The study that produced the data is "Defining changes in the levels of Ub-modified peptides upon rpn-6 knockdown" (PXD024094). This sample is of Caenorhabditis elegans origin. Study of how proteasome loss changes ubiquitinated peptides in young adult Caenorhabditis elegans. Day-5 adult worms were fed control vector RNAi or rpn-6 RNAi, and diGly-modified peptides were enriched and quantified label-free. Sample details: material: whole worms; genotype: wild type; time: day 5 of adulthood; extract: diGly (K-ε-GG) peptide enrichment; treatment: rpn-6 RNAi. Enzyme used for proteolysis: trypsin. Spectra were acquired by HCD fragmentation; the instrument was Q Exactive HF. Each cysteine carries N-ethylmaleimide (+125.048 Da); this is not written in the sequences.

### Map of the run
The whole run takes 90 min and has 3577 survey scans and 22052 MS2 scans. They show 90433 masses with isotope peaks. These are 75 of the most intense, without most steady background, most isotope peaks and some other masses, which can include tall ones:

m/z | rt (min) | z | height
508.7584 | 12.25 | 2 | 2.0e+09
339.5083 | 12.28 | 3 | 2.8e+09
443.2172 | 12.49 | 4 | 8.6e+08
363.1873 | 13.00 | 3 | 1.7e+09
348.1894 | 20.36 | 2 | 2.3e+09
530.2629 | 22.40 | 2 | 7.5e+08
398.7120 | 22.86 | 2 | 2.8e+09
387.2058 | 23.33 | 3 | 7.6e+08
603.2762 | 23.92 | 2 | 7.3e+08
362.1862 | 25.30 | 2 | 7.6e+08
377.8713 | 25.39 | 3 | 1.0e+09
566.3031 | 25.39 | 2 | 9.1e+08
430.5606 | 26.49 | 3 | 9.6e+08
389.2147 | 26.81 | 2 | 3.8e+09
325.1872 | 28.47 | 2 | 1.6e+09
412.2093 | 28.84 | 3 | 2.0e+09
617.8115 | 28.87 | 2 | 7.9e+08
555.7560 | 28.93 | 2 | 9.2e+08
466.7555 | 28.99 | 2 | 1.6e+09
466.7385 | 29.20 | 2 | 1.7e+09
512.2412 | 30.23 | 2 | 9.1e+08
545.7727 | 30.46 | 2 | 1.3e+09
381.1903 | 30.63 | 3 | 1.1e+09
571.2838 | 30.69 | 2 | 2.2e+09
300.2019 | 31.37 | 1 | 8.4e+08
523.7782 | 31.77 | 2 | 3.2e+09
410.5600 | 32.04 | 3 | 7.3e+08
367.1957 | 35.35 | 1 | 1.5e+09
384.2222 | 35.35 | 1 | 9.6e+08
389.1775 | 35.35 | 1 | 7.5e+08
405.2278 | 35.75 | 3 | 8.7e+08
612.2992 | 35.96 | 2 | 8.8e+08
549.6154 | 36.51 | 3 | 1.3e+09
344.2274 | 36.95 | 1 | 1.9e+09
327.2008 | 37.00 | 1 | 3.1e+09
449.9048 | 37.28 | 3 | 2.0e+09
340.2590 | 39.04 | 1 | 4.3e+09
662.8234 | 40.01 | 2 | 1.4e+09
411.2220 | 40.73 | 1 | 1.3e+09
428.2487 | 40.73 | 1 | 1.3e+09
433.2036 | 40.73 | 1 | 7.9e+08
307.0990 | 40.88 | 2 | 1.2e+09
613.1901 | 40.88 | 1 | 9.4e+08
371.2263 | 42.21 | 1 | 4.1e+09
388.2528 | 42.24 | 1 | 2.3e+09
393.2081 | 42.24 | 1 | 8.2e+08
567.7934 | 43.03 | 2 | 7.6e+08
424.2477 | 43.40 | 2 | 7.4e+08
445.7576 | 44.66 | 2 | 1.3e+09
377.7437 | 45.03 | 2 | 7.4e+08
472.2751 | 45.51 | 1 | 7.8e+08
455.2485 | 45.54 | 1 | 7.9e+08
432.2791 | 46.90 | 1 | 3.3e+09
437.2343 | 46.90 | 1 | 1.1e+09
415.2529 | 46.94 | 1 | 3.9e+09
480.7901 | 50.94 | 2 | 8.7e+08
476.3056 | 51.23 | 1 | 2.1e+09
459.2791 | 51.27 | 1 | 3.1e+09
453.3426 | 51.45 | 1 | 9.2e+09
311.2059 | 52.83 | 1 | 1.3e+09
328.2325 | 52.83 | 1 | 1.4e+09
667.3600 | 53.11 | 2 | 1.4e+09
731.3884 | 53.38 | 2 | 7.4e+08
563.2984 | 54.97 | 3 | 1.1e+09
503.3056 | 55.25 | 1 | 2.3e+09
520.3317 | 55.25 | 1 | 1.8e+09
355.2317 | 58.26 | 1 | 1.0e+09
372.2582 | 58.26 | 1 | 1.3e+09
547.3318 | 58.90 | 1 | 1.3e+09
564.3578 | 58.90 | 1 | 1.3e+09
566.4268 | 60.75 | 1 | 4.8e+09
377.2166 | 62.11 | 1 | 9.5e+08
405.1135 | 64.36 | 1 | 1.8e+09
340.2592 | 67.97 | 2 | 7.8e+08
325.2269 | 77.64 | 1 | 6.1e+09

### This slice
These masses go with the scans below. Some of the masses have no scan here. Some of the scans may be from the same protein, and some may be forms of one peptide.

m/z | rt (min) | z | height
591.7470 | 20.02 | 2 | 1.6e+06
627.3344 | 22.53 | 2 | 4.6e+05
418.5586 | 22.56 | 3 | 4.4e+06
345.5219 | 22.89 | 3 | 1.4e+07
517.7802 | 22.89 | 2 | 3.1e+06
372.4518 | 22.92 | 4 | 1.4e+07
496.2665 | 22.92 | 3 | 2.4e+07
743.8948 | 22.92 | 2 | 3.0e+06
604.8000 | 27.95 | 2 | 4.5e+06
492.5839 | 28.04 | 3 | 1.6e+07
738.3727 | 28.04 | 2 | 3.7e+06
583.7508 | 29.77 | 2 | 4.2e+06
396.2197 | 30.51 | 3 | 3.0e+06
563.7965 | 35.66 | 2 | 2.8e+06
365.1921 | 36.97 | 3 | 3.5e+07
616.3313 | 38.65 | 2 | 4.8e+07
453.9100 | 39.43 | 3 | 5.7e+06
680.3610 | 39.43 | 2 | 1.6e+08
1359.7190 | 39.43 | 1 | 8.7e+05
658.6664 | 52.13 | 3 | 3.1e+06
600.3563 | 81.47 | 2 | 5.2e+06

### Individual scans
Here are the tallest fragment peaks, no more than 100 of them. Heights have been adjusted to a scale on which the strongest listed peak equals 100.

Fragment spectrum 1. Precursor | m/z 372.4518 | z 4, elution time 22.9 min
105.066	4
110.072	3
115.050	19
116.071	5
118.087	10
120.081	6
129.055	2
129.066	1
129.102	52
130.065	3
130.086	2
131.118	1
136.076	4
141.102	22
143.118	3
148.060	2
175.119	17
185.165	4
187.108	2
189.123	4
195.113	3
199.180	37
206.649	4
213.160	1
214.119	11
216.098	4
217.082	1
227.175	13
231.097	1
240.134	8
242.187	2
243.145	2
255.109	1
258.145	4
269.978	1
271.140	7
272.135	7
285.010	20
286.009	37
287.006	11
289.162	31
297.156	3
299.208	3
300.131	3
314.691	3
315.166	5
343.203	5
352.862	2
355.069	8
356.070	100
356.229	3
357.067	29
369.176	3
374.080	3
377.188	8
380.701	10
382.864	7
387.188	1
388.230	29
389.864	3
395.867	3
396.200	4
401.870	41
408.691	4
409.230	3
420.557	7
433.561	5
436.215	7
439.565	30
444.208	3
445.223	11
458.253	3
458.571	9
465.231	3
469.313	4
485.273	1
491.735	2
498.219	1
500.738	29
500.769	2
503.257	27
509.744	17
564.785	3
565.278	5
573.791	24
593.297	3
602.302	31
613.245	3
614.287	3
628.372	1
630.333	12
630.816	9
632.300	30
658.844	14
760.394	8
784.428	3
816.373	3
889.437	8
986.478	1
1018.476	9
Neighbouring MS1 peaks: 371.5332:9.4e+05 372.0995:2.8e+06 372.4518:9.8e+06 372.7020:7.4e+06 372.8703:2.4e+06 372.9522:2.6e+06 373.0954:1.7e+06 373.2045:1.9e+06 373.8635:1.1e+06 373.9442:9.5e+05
Candidate sequences:
1. ILK(+114.04)EEKEDVNR | 99%
Peak annotations:
- 199.180: a2
- 289.162: y2
- 632.300: y5
- 388.230: y3
- 500.738: y8-H2O 2+
- 503.257: y4
- 175.119: y1
- 509.744: y8 2+
- 227.175: b2
- 445.223: y7 2+
- 380.701: y6 2+
- 630.816: y9 2+
- 458.571: y10 3+
- 1018.476: y8
- 760.394: y6
- 889.437: y7
- 436.215: y7-H2O 2+
- 272.135: y2-NH3
- 469.313: b3
- 614.287: y5-H2O
- 369.176: internal EEK-H2O
- 485.273: internal LK(+114.04)E
- 387.188: internal EEK

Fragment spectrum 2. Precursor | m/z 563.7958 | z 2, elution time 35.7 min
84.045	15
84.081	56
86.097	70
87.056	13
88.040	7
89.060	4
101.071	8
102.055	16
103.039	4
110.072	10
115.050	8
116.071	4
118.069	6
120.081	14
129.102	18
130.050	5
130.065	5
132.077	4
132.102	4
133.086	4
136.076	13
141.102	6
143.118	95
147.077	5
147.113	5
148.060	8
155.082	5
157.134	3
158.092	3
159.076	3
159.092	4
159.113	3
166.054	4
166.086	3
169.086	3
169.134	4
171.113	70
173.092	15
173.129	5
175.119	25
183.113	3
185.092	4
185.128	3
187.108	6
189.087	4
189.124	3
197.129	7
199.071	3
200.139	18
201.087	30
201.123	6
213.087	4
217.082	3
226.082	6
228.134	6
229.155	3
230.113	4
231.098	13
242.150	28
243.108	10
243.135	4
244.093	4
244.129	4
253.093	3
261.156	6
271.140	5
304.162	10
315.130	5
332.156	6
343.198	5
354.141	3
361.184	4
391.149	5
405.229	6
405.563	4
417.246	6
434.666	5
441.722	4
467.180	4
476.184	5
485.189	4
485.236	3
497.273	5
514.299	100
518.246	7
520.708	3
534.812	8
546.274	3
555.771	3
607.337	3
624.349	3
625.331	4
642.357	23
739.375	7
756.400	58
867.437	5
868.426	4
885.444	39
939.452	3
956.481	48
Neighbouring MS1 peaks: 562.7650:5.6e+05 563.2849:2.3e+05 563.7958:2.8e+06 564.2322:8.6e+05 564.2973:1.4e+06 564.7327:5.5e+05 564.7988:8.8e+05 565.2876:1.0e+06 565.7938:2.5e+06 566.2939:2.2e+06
Candidate sequences:
1. GLAENQPLER | 99%
Peak annotations:
- 514.299: y4
- 143.118: a2
- 171.113: b2
- 86.097: imm L/I
- 756.400: y6
- 956.481: y8
- 885.444: y7
- 201.087: internal AE
- 242.150: b3
- 175.119: y1
- 642.357: y5
- 102.055: imm E
- 84.045: imm E-H2O
- 173.092: internal AE-CO
- 87.056: imm N
- 304.162: y2
- 243.108: internal NQ
- 101.071: imm Q
- 739.375: y6-NH3
- 226.082: internal EN-H2O
- 417.246: y3
- 497.273: y4-NH3
- 867.437: y7-H2O
- 315.130: internal AEN
- 625.331: y5-NH3
- 243.135: internal LE
- 244.093: internal EN
- 939.452: y8-NH3
- 185.128: internal LA
- 157.134: internal LA-CO
- 158.092: y1-NH3
- 485.236: b5
- 624.349: y5-H2O

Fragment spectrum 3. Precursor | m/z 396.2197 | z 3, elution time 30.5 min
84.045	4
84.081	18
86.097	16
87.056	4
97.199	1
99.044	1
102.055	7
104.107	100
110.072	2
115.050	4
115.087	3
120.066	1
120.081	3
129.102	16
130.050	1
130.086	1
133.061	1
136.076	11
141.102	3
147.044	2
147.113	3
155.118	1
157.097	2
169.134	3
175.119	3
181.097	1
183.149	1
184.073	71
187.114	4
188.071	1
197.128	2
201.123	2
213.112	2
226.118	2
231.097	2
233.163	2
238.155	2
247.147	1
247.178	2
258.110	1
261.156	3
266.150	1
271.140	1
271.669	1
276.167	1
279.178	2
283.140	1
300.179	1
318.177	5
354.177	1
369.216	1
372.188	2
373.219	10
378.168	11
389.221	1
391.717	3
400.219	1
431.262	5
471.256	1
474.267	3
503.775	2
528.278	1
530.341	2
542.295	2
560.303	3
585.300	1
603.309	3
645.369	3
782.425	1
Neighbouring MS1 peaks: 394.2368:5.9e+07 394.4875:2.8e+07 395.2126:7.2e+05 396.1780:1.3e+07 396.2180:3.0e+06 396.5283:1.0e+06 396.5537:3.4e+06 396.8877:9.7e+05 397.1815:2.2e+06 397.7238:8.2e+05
Candidate sequences:
1. GVK(+114.04)EVELGNK | 98%
Peak annotations:
- 84.081: imm K-NH3
- 129.102: a2
- 86.097: imm L/I
- 102.055: imm E
- 318.177: y3
- 431.262: y4
- 84.045: imm E-H2O
- 87.056: imm N
- 560.303: y5
- 147.113: y1
- 261.156: y2
- 157.097: b2
- 542.295: y5-H2O
- 130.086: y1-NH3
- 528.278: b4

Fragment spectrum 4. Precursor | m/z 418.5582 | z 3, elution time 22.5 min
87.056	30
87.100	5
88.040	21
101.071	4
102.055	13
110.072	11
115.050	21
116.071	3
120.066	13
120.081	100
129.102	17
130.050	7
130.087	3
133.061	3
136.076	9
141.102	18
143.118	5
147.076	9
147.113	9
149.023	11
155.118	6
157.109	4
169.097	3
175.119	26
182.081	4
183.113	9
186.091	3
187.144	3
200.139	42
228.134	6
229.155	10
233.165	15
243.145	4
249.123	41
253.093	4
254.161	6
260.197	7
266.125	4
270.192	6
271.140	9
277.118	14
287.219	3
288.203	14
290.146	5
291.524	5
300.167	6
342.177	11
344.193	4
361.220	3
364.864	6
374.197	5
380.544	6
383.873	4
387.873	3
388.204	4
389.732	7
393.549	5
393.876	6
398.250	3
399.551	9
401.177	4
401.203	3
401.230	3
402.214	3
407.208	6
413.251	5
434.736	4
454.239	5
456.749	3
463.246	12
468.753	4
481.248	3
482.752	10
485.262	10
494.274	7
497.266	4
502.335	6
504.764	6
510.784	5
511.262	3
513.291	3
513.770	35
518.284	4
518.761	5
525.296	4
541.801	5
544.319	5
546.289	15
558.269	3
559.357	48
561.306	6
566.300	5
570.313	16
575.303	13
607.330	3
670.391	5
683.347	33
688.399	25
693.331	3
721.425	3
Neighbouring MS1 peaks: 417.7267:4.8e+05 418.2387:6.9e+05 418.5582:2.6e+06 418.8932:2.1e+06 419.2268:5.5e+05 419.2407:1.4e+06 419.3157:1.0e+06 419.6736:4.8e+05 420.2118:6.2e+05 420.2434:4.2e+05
Candidate sequences:
1. NLTK(+114.04)HEELR | 95%
Peak annotations:
- 200.139: a2
- 513.770: y7 2+
- 683.347: y5
- 87.056: a1
- 175.119: y1
- 570.313: y8 2+
- 546.289: y4
- 288.203: y2
- 102.055: imm E
- 463.246: y6 2+
- 110.072: imm H
- 342.177: y5 2+
- 561.306: y8-H2O 2+
- 270.192: y2-H2O
- 504.764: y7-H2O 2+
- 228.134: b2
- 380.544: y8 3+
- 454.239: y6-H2O 2+
- 157.109: y1-H2O
- 481.248: internal TK(+114.04)H

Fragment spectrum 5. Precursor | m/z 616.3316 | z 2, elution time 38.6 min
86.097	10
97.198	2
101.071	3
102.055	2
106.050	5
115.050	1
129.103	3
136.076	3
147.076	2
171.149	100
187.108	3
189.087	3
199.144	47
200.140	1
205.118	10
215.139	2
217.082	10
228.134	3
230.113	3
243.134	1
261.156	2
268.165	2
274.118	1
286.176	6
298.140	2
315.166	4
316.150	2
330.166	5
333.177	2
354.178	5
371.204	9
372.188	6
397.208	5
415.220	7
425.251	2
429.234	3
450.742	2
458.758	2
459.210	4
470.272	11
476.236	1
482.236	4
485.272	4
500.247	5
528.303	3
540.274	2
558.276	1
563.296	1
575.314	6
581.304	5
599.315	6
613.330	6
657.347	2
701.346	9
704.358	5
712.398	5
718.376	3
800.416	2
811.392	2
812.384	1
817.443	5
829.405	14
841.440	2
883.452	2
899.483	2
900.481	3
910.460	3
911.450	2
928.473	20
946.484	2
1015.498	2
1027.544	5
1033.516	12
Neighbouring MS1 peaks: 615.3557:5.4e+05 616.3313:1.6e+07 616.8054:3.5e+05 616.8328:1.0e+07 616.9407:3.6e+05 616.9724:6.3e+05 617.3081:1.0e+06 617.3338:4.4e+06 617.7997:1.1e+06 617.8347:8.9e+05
Candidate sequences:
1. VVSEIEK(+114.04)QVS | 99%
Peak annotations:
- 171.149: a2
- 199.144: b2
- 928.473: y7-H2O
- 1033.516: y8
- 470.272: internal K(+114.04)QV
- 217.082: internal SE
- 205.118: y2
- 86.097: imm L/I
- 371.204: internal K(+114.04)Q
- 415.220: b4
- 286.176: b3
- 575.314: y4
- 613.330: internal IEK(+114.04)Q
- 599.315: internal EK(+114.04)QV
- 372.188: internal EK(+114.04)
- 1027.544: b8
- 354.178: internal EK(+114.04)-H2O
- 817.443: y6
- 704.358: y5
- 106.050: y1
- 397.208: b4-H2O
- 500.247: internal EK(+114.04)Q
- 330.166: internal SEI
- 482.236: internal EK(+114.04)Q-H2O
- 485.272: internal IEK(+114.04)
- 459.210: internal SEIE
- 315.166: y3-H2O
- 528.303: b5
- 189.087: internal SE-CO
- 187.108: y2-H2O
- 429.234: internal VSEI
- 101.071: imm Q
- 228.134: internal QV
- 333.177: y3
- 268.165: b3-H2O
- 800.416: y6-NH3
- 657.347: b6
- 102.055: imm E
- 899.483: b7
- 1015.498: y8-H2O
- 215.139: internal EI-CO
- 316.150: y3-NH3
- 946.484: y7
- 243.134: internal EI
- 200.140: internal QV-CO

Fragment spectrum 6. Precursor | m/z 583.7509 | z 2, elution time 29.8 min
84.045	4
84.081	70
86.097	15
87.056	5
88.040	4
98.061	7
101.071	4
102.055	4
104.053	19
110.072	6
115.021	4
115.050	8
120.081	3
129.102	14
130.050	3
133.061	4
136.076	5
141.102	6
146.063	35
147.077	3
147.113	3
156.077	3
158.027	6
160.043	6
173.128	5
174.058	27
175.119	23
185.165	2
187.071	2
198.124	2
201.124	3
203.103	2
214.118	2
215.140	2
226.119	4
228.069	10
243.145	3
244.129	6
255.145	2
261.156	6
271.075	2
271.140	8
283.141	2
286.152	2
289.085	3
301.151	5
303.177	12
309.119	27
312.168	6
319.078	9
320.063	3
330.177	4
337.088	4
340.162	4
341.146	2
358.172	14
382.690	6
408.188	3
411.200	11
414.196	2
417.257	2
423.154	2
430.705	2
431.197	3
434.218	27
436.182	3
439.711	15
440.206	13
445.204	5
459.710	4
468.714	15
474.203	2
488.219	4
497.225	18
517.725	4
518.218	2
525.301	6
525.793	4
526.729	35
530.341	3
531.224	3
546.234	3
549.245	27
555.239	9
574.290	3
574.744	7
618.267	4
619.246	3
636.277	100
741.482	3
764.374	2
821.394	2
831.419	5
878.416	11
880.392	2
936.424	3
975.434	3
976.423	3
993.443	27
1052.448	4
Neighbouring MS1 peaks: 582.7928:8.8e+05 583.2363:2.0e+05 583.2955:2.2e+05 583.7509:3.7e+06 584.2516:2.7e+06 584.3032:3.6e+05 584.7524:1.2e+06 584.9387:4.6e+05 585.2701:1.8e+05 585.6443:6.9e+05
Candidate sequences:
1. (+42.01)-MDK(+114.04)SDMQR | 99%
Peak annotations:
- 636.277: y5
- 146.063: a1
- 174.058: b1
- 549.245: y4
- 434.218: y3
- 993.443: y7
- 175.119: y1
- 104.053: imm M
- 497.225: y7 2+
- 439.711: y6 2+
- 358.172: internal DK(+114.04)
- 303.177: y2
- 878.416: y6
- 574.744: precursor-H2O 2+
- 312.168: internal K(+114.04)S-H2O
- 445.204: internal DK(+114.04)S
- 84.045: imm Q-NH3
- 488.219: y7-H2O 2+
- 101.071: imm Q
- 88.040: imm D
- 330.177: internal K(+114.04)S
- 289.085: b2
- 619.246: y5-NH3
- 431.197: y6-NH3 2+
- 976.423: y7-NH3
- 975.434: y7-H2O
- 531.224: b3
- 430.705: y6-H2O 2+
- 271.075: b2-H2O
- 286.152: y2-NH3

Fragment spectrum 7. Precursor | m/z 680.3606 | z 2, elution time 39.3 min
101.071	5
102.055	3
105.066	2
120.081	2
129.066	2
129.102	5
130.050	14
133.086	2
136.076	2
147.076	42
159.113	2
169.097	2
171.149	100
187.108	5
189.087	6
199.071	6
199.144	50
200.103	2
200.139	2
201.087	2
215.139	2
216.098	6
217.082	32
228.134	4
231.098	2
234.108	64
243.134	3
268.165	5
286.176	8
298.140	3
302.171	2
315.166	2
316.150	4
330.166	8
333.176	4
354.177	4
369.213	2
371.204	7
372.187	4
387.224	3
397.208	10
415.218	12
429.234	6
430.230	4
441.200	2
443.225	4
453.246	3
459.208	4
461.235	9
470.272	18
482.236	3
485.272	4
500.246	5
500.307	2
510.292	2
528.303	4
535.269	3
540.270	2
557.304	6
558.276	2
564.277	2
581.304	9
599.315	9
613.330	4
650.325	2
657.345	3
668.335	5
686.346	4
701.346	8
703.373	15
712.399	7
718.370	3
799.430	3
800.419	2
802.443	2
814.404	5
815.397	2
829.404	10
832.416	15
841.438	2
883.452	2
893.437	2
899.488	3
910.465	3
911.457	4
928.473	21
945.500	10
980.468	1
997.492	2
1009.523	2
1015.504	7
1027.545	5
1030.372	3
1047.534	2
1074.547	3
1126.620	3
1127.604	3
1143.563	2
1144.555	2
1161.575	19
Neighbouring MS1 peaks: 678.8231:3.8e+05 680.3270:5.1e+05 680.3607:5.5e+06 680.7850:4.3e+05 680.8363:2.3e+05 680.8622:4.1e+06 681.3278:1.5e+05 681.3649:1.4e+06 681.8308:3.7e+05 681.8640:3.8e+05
Relative to scan 5, this peptide measures about 128.06 Da heavier. Shared peaks include scan 5's b2, b3, b4, b5, b6, b7 and b8. Shifted by that mass: scan 5's y1 to 234.108 (y2 here), y2 to 333.176 (y3 here), y3 to 461.235 (y4 here), y4 to 703.373 (y5 here), y5 to 832.416 (y6 here).
Candidate sequences:
1. VVSEIEK(+114.04)QVSQ | 99%
Peak annotations:
- 171.149: a2
- 234.108: y2
- 199.144: b2
- 147.076: y1
- 217.082: y2-NH3
- 928.473: y7-NH3
- 1161.575: y9
- 470.272: internal K(+114.04)QV
- 703.373: y5
- 832.416: y6
- 130.050: y1-NH3
- 415.218: b4
- 397.208: b4-H2O
- 945.500: y7
- 461.235: y4
- 599.315: internal EK(+114.04)QV
- 286.176: b3
- 330.166: internal SEI
- 371.204: internal K(+114.04)Q
- 429.234: internal VSEI
- 557.304: internal K(+114.04)QVS
- 216.098: y2-H2O
- 187.108: internal VS
- 814.404: y6-H2O
- 101.071: imm Q
- 1027.545: b8
- 500.246: internal EK(+114.04)Q
- 268.165: b3-H2O
- 459.208: internal SEIE
- 354.177: internal EK(+114.04)-H2O
- 686.346: y5-NH3
- 316.150: y3-NH3
- 372.187: internal EK(+114.04)
- 228.134: internal QV
- 613.330: internal IEK(+114.04)Q
- 485.272: internal IEK(+114.04)
- 443.225: y4-H2O
- 528.303: b5
- 333.176: y3
- 1126.620: b9
- 1074.547: y8
- 243.134: internal EI
- 899.488: b7
- 482.236: internal EK(+114.04)Q-H2O
- 657.345: b6
- 387.224: a4
- 102.055: imm E
- 315.166: y3-H2O
- 1144.555: y9-NH3
- 500.307: a5
- 215.139: internal EI-CO
- 1143.563: y9-H2O
- 815.397: y6-NH3
- 510.292: b5-H2O
- 129.066: y1-H2O
- 1009.523: b8-H2O
- 200.139: internal QV-CO
- 159.113: internal VS-CO
- 169.097: internal VS-H2O

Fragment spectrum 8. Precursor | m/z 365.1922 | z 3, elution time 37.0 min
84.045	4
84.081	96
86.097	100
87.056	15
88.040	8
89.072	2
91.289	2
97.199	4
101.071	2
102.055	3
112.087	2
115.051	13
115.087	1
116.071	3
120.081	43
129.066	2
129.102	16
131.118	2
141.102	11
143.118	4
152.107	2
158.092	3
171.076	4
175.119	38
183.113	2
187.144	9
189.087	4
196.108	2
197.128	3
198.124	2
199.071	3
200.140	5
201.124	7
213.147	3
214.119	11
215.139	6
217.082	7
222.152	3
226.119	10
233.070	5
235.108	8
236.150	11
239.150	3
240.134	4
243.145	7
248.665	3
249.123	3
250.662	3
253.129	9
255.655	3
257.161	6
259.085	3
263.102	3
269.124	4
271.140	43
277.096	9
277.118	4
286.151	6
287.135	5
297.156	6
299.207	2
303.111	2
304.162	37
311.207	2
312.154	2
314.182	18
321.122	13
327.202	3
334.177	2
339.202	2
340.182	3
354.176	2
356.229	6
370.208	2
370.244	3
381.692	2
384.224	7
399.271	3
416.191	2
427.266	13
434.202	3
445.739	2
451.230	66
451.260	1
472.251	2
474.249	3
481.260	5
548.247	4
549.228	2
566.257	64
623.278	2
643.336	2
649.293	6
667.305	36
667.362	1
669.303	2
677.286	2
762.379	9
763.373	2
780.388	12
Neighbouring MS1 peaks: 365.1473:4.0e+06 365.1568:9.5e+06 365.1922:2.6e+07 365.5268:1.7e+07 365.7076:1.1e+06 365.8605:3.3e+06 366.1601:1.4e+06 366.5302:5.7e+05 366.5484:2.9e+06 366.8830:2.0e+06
Candidate sequences:
1. AK(+114.04)LTDFER | 99%
Peak annotations:
- 86.097: imm L/I
- 451.230: y3
- 566.257: y4
- 120.081: imm F
- 175.119: y1
- 304.162: y2
- 667.305: y5
- 314.182: b2
- 427.266: b3
- 780.388: y6
- 226.119: y3 2+
- 187.144: internal LT-CO
- 762.379: y6-H2O
- 88.040: imm D
- 235.108: internal DF-CO
- 217.082: internal TD
- 286.151: y2-H2O
- 649.293: y5-H2O
- 356.229: internal K(+114.04)L
- 297.156: b2-NH3
- 215.139: internal LT
- 287.135: y2-NH3
- 189.087: internal TD-CO
- 277.118: internal FE
- 84.045: imm E-H2O
- 548.247: y4-H2O
- 102.055: imm E
- 434.202: y3-NH3
- 249.123: internal FE-CO
- 158.092: y1-NH3
- 255.655: b4-H2O 2+
- 263.102: internal DF
- 197.128: internal LT-H2O
- 399.271: a3
- 199.071: internal TD-H2O
- 112.087: imm R-NH3
- 643.336: b5
- 549.228: y4-NH3
- 381.692: y6-H2O 2+

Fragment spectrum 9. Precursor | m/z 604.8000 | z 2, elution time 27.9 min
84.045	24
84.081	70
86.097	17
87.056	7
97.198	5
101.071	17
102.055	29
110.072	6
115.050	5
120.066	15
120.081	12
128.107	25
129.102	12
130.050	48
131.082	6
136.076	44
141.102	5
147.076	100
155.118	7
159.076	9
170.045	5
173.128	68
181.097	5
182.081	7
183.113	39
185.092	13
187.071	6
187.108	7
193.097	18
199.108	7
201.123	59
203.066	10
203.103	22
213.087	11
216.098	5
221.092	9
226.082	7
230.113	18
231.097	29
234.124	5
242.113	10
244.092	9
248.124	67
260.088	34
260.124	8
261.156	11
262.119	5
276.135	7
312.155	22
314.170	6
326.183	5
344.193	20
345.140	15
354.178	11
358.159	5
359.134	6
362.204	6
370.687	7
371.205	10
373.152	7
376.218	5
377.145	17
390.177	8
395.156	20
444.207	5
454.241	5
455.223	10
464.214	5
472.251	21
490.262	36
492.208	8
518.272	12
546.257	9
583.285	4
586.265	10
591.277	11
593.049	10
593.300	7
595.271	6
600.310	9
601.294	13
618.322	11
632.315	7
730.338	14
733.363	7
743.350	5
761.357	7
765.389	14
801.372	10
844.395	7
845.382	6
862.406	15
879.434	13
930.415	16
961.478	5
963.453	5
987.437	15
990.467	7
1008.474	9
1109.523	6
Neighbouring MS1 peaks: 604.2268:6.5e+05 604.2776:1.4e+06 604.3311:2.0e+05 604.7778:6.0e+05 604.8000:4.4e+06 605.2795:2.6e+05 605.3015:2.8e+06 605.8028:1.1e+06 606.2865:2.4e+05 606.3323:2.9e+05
Candidate sequences:
1. VTENFQK(+114.04)TQ | 99%
Peak annotations:
- 147.076: y1
- 173.128: a2
- 248.124: y2
- 201.123: b2
- 130.050: y1-NH3
- 183.113: b2-H2O
- 490.262: y3
- 231.097: y2-NH3
- 102.055: imm E
- 84.045: imm E-H2O
- 312.155: b3-H2O
- 472.251: y3-H2O
- 344.193: internal K(+114.04)T
- 230.113: y2-H2O
- 101.071: imm Q
- 862.406: y6-NH3
- 345.140: internal TEN
- 765.389: y5
- 879.434: y6
- 601.294: y4-NH3
- 518.272: internal FQK(+114.04)
- 120.081: imm F
- 591.277: b5
- 618.322: y4
- 371.205: internal QK(+114.04)
- 600.310: y4-H2O
- 1008.474: y7
- 546.257: y8-H2O 2+
- 244.092: internal EN
- 390.177: internal NFQ
- 492.208: internal TENF
- 632.315: internal NFQK(+114.04)
- 990.467: y7-H2O
- 226.082: internal EN-H2O
- 87.056: imm N
- 276.135: internal FQ
- 1109.523: y8
- 326.183: internal K(+114.04)T-H2O
- 444.207: b4
- 216.098: internal EN-CO
- 234.124: internal NF-CO
- 961.478: b7
- 262.119: internal NF

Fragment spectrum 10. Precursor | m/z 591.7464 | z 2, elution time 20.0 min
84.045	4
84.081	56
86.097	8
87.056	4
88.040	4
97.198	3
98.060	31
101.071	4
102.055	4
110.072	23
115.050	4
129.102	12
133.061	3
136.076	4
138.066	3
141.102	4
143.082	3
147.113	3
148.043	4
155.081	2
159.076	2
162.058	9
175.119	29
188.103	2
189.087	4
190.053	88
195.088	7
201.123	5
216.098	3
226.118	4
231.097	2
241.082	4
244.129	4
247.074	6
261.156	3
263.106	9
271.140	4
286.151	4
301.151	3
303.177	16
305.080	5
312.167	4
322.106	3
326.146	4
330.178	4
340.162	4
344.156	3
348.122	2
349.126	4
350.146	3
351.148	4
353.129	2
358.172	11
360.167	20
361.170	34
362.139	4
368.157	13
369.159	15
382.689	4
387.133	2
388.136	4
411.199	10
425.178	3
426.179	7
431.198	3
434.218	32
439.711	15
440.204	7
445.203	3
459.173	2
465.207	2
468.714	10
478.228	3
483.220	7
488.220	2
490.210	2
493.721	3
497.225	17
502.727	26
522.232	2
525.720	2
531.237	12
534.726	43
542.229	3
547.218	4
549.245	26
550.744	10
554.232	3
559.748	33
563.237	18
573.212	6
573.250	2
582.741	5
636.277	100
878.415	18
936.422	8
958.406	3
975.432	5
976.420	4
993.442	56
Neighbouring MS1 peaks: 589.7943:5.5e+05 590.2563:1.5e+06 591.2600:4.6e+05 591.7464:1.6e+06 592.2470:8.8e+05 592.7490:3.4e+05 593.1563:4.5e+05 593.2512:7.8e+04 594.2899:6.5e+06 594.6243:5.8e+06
Against scan 6, this peptide measures about 15.99 Da heavier. Recurring here: scan 6's y2, y3, y4, y5, y6, y6 2+, y7 and y7 2+. Shifted by that mass: that scan's b1 to 190.053, b2 to 305.080, b3 to 547.218.
Candidate sequences:
1. (+42.01)-M(+15.99)DK(+114.04)SDMQR | 99%
Peak annotations:
- 636.277: y5
- 190.053: b1
- 993.442: y7
- 559.748: precursor-CH4SO 2+
- 434.218: y3
- 175.119: y1
- 549.245: y4
- 878.415: y6
- 497.225: y7 2+
- 303.177: y2
- 439.711: y6 2+
- 531.237: y4-H2O
- 358.172: internal DK(+114.04)
- 162.058: a1
- 483.220: b3-CH4SO
- 247.074: internal DM
- 305.080: b2
- 582.741: precursor-H2O 2+
- 975.432: y7-H2O
- 976.420: y7-NH3
- 88.040: imm D
- 241.082: b2-CH4SO
- 547.218: b3
- 330.178: internal K(+114.04)S
- 84.045: imm Q-NH3
- 312.167: internal K(+114.04)S-H2O
- 286.151: y2-NH3
- 101.071: imm Q
- 445.203: internal DK(+114.04)S
- 431.198: y6-NH3 2+
- 488.220: y7-H2O 2+

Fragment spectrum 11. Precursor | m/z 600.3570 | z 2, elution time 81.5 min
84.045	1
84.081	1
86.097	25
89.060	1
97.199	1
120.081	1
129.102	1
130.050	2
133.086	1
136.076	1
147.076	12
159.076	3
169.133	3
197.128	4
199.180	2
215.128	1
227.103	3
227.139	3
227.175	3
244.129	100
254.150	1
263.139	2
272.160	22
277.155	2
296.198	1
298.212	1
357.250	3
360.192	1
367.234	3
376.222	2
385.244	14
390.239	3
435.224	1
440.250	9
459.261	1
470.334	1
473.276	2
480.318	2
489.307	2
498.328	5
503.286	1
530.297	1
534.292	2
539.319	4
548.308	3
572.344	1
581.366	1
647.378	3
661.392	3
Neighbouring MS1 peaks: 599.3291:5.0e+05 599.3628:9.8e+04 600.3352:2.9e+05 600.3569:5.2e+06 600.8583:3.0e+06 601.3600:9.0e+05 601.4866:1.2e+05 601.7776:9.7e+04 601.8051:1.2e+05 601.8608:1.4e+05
Candidate sequences:
1. SAIIIYVPVPQ | 99%
Peak annotations:
- 244.129: y2
- 86.097: imm L/I
- 272.160: b3
- 385.244: b4
- 147.076: y1
- 440.250: y4
- 498.328: b5
- 197.128: internal VP
- 539.319: y5
- 227.103: y2-NH3
- 169.133: internal VP-CO
- 227.175: internal II
- 357.250: a4
- 367.234: b4-H2O
- 661.392: b6
- 390.239: internal IIY
- 159.076: b2
- 199.180: internal II-CO
- 263.139: internal YV
- 480.318: b5-H2O
- 130.050: y1-NH3
- 277.155: internal IY
- 473.276: internal IYVP
- 376.222: internal IYV
- 489.307: internal IIYV
- 136.076: imm Y
- 360.192: internal YVP
- 459.261: internal YVPV
- 84.045: imm Q-NH3
- 470.334: a5
- 298.212: internal AII
- 296.198: internal VPV
- 254.150: b3-H2O

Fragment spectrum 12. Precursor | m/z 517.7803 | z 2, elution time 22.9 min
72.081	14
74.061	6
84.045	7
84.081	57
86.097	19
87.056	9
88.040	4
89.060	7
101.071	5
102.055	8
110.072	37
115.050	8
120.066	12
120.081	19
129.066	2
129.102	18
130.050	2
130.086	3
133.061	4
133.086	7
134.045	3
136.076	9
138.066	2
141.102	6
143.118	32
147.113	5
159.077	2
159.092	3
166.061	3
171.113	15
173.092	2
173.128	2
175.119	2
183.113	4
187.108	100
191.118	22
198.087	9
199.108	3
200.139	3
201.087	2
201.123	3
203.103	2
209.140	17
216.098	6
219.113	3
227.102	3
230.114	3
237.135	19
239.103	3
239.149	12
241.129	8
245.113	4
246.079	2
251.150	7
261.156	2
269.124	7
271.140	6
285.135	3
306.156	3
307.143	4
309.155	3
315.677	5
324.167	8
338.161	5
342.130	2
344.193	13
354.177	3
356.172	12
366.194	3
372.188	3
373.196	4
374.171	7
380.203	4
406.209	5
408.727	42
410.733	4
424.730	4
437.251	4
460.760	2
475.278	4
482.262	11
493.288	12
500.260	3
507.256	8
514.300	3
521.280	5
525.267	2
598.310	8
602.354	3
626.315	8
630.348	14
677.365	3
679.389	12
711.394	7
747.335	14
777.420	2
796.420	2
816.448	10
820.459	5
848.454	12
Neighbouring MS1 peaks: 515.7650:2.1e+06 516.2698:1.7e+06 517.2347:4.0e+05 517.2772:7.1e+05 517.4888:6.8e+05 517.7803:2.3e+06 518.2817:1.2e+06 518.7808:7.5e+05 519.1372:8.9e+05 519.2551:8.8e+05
Candidate sequences:
1. AFHK(+114.04)IHPA | 99%
Peak annotations:
- 187.108: y2
- 408.727: y6 2+
- 110.072: imm H
- 191.118: a2
- 120.081: imm F
- 86.097: imm L/I
- 630.348: internal HK(+114.04)IH
- 848.454: b6
- 679.389: y5
- 493.288: internal HK(+114.04)I
- 356.172: b3
- 482.262: y7 2+
- 816.448: y6
- 324.167: y3
- 598.310: b4
- 711.394: b5
- 338.161: b3-H2O
- 820.459: a6
- 437.251: y4
- 424.730: b6 2+
- 306.156: y3-H2O
- 219.113: b2

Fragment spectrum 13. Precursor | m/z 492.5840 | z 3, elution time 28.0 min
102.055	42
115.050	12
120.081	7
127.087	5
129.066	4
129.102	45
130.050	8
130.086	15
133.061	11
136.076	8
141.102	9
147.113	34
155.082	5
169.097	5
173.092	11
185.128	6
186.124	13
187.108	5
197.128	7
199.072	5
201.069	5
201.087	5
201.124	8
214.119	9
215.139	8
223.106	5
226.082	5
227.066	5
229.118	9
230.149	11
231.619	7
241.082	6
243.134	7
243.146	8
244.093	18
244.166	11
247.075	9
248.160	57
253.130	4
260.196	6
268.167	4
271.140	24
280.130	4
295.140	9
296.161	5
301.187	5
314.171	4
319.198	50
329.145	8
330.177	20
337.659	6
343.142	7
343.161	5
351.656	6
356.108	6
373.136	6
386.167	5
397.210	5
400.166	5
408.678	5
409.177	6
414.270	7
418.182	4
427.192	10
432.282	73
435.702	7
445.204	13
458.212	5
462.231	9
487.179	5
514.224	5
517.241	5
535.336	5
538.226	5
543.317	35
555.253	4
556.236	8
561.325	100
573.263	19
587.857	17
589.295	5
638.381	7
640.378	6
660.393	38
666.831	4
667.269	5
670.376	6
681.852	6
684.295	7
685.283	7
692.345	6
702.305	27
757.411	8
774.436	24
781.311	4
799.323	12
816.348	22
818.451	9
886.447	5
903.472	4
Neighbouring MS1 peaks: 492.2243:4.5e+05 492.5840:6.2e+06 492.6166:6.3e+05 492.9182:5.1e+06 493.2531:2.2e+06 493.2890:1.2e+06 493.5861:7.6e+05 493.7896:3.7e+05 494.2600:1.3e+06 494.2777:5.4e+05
Candidate sequences:
1. SK(+114.04)DQENVELATK | 99%
Peak annotations:
- 561.325: y5
- 432.282: y4
- 248.160: y2
- 319.198: y3
- 129.102: y1-H2O
- 102.055: imm E
- 660.393: y6
- 543.317: y5-H2O
- 147.113: y1
- 702.305: b5
- 774.436: y7
- 816.348: b6
- 330.177: b2
- 573.263: b4
- 244.093: internal DQ
- 130.086: y1-NH3
- 445.204: b3
- 186.124: internal NV-CO
- 799.323: b6-NH3
- 173.092: internal AT
- 230.149: y2-H2O
- 427.192: b3-H2O
- 229.118: internal VE
- 214.119: internal NV
- 201.124: internal VE-CO
- 757.411: y7-NH3
- 556.236: b4-NH3
- 215.139: internal EL-CO
- 243.134: internal EL
- 684.295: b5-H2O
- 414.270: y4-H2O
- 685.283: b5-NH3
- 343.142: b5-NH3 2+
- 351.656: b5 2+
- 185.128: internal LA
- 373.136: internal DQE
- 514.224: b8-NH3 2+
- 296.161: internal ELA-H2O
- 886.447: y8-NH3
- 343.161: internal ENV
- 408.678: b6 2+
- 487.179: internal DQEN
- 301.187: y3-H2O
- 400.166: b6-NH3 2+
- 223.106: b3 2+
- 155.082: internal AT-H2O
- 458.212: b7 2+
- 903.472: y8
- 314.171: internal ELA
- 555.253: b4-H2O

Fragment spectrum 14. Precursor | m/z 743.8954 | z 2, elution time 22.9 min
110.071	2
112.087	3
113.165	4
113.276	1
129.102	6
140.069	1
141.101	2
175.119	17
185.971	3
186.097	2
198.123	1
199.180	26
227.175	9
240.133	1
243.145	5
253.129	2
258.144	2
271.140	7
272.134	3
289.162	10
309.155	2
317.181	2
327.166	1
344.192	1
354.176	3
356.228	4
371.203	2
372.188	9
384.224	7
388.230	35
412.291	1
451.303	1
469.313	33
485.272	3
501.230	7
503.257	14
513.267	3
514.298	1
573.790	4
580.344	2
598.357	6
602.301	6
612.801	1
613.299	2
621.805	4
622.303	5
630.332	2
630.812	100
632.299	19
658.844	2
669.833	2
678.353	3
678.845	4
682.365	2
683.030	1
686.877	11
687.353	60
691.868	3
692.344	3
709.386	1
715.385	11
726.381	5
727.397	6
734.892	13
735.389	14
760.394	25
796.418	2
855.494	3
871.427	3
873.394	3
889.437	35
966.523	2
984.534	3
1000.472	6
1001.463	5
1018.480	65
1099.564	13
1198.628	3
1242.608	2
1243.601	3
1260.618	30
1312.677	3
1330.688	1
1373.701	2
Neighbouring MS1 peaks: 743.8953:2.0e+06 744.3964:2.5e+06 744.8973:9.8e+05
The same neutral mass as scan 1, in a different charge state and at about the same time. The peaks in common include scan 1's y2, y3, y4, y5, y6, y7, y8 and y9 2+.
Candidate sequences:
1. ILK(+114.04)EEKEDVNR | 99%
Peak annotations:
- 630.812: y9 2+
- 1018.480: y8
- 687.353: y10 2+
- 889.437: y7
- 388.230: y3
- 469.313: b3
- 1260.618: y9
- 199.180: a2
- 760.394: y6
- 632.299: y5
- 175.119: y1
- 735.389: precursor-NH3 2+
- 503.257: y4
- 734.892: precursor-H2O 2+
- 1099.564: b8
- 289.162: y2
- 372.188: y6-NH3 2+
- 227.175: b2
- 501.230: y8-NH3 2+
- 1000.472: y8-H2O
- 598.357: b4
- 727.397: b5
- 622.303: y9-NH3 2+
- 621.805: y9-H2O 2+
- 356.228: internal LK(+114.04)
- 678.845: y10-NH3 2+
- 871.427: y7-H2O
- 485.272: internal LK(+114.04)E
- 1198.628: b9
- 984.534: b7
- 678.353: y10-H2O 2+
- 272.134: y2-NH3
- 1312.677: b10
- 855.494: b6
- 1243.601: y9-NH3
- 112.087: imm R-NH3
- 371.203: y3-NH3
- 1373.701: y10
- 580.344: b4-H2O
- 1242.608: y9-H2O
- 966.523: b7-H2O
- 258.144: internal EK
- 709.386: b5-H2O
- 240.133: internal EK-H2O
- 451.303: b3-H2O

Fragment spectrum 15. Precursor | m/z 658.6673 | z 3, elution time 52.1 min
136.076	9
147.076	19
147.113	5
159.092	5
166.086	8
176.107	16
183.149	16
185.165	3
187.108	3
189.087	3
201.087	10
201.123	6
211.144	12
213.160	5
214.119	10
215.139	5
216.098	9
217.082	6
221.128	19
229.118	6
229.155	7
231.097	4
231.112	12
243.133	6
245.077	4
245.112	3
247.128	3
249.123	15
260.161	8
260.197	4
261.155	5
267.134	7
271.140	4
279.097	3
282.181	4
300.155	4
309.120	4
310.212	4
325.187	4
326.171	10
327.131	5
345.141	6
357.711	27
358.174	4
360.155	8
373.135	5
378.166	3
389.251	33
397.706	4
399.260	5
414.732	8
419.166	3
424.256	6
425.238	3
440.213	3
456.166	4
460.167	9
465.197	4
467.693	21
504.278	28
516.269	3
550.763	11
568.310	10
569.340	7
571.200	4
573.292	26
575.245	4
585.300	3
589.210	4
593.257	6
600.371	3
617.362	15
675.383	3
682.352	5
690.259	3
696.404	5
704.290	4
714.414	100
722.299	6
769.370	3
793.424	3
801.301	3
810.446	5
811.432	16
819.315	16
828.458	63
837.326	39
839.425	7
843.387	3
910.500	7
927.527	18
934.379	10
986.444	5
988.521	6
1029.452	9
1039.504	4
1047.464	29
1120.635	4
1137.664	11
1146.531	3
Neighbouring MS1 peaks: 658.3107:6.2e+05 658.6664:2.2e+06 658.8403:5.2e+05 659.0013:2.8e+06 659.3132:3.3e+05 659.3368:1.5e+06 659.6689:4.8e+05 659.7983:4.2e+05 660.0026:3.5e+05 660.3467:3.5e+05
Candidate sequences:
1. FTESQEDPLVNPIDK(+114.04)K | 99%
Peak annotations:
- 714.414: y5
- 828.458: y6
- 837.326: b7
- 389.251: y2
- 1047.464: b9
- 504.278: y3
- 357.711: y5 2+
- 221.128: a2
- 927.527: y7
- 183.149: internal PL-CO
- 819.315: b7-H2O
- 811.432: y6-NH3
- 617.362: y4
- 249.123: b2
- 231.112: b2-H2O
- 211.144: internal PL
- 1137.664: y9
- 568.310: internal PIDK(+114.04)
- 326.171: internal DPL
- 934.379: b8
- 214.119: internal VN
- 216.098: internal SQ
- 460.167: internal SQED
- 1029.452: b9-H2O
- 360.155: b3-H2O
- 414.732: y6 2+
- 569.340: y9 2+
- 910.500: y7-NH3
- 722.299: b6
- 217.082: internal ES
- 201.123: internal ID-CO
- 229.118: internal ID
- 345.141: internal ESQ
- 593.257: b5
- 424.256: internal PLVN
- 327.131: internal ESQ-H2O
- 810.446: y6-H2O
- 373.135: internal QED
- 147.113: y1
- 213.160: internal LV
- 696.404: y5-H2O
- 358.174: internal DK(+114.04)
- 245.077: internal ED
- 575.245: b5-H2O
- 465.197: b4
- 231.097: internal TE
- 310.212: internal PLV
- 1120.635: y9-NH3
- 704.290: b6-H2O
- 325.187: internal NPI
- 440.213: internal NPID
- 1146.531: b10
- 189.087: internal ES-CO
- 378.166: b3
- 425.238: internal DPLV
- 185.165: internal LV-CO

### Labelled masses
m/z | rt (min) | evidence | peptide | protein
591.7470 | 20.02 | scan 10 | (+42.01)-M(+15.99)DK(+114.04)SDMQR | gpc-2
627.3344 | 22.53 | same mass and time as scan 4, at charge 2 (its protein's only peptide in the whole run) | NLTK(+114.04)HEELR | ima-2 (rests on one peptide)
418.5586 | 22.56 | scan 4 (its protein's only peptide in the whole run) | NLTK(+114.04)HEELR | ima-2 (rests on one peptide)
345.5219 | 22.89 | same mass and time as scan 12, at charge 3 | AFHK(+114.04)IHPA | rps-7
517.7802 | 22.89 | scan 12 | AFHK(+114.04)IHPA | rps-7
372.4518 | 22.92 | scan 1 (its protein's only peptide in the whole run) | ILK(+114.04)EEKEDVNR | epg-2 (rests on one peptide)
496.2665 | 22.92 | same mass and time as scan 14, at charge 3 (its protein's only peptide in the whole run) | ILK(+114.04)EEKEDVNR | epg-2 (rests on one peptide)
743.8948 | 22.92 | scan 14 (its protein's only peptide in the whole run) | ILK(+114.04)EEKEDVNR | epg-2 (rests on one peptide)
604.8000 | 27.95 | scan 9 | VTENFQK(+114.04)TQ | rpl-14
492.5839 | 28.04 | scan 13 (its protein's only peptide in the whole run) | SK(+114.04)DQENVELATK | lep-2 (rests on one peptide)
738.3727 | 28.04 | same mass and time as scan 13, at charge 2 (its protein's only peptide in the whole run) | SK(+114.04)DQENVELATK | lep-2 (rests on one peptide)
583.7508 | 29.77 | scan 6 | (+42.01)-MDK(+114.04)SDMQR | gpc-2
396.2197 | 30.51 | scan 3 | GVK(+114.04)EVELGNK | rps-7
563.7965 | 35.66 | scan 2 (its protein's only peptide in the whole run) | GLAENQPLER | denn-4 (rests on one peptide)
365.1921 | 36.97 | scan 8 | AK(+114.04)LTDFER | rpl-14
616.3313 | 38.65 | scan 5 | VVSEIEK(+114.04)QVS | rps-7
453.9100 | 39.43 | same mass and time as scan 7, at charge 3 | VVSEIEK(+114.04)QVSQ | rps-7
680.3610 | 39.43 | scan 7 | VVSEIEK(+114.04)QVSQ | rps-7
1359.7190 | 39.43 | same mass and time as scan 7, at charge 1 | VVSEIEK(+114.04)QVSQ | rps-7
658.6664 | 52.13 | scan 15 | FTESQEDPLVNPIDK(+114.04)K | gpc-2
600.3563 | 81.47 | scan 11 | SAIIIYVPVPQ | rps-7

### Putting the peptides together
- Scans 3, 5, 7, 11 and 12: 5 peptides of Small ribosomal subunit protein eS7 (rps-7, Q23312). These scans cover residues 15-25, 47-67 and 70-77 of its 194 residues.
- Scans 6, 10 and 15: 2 peptides of G protein gamma domain-containing protein (gpc-2, G5ECT6). These scans cover residues 1-8 and 34-49 of its 62 residues.
- Scans 8 and 9: 2 peptides of Large ribosomal subunit protein eL14 (rpl-14, Q9XVE9). These scans cover residues 82-90 and 102-109 of its 135 residues.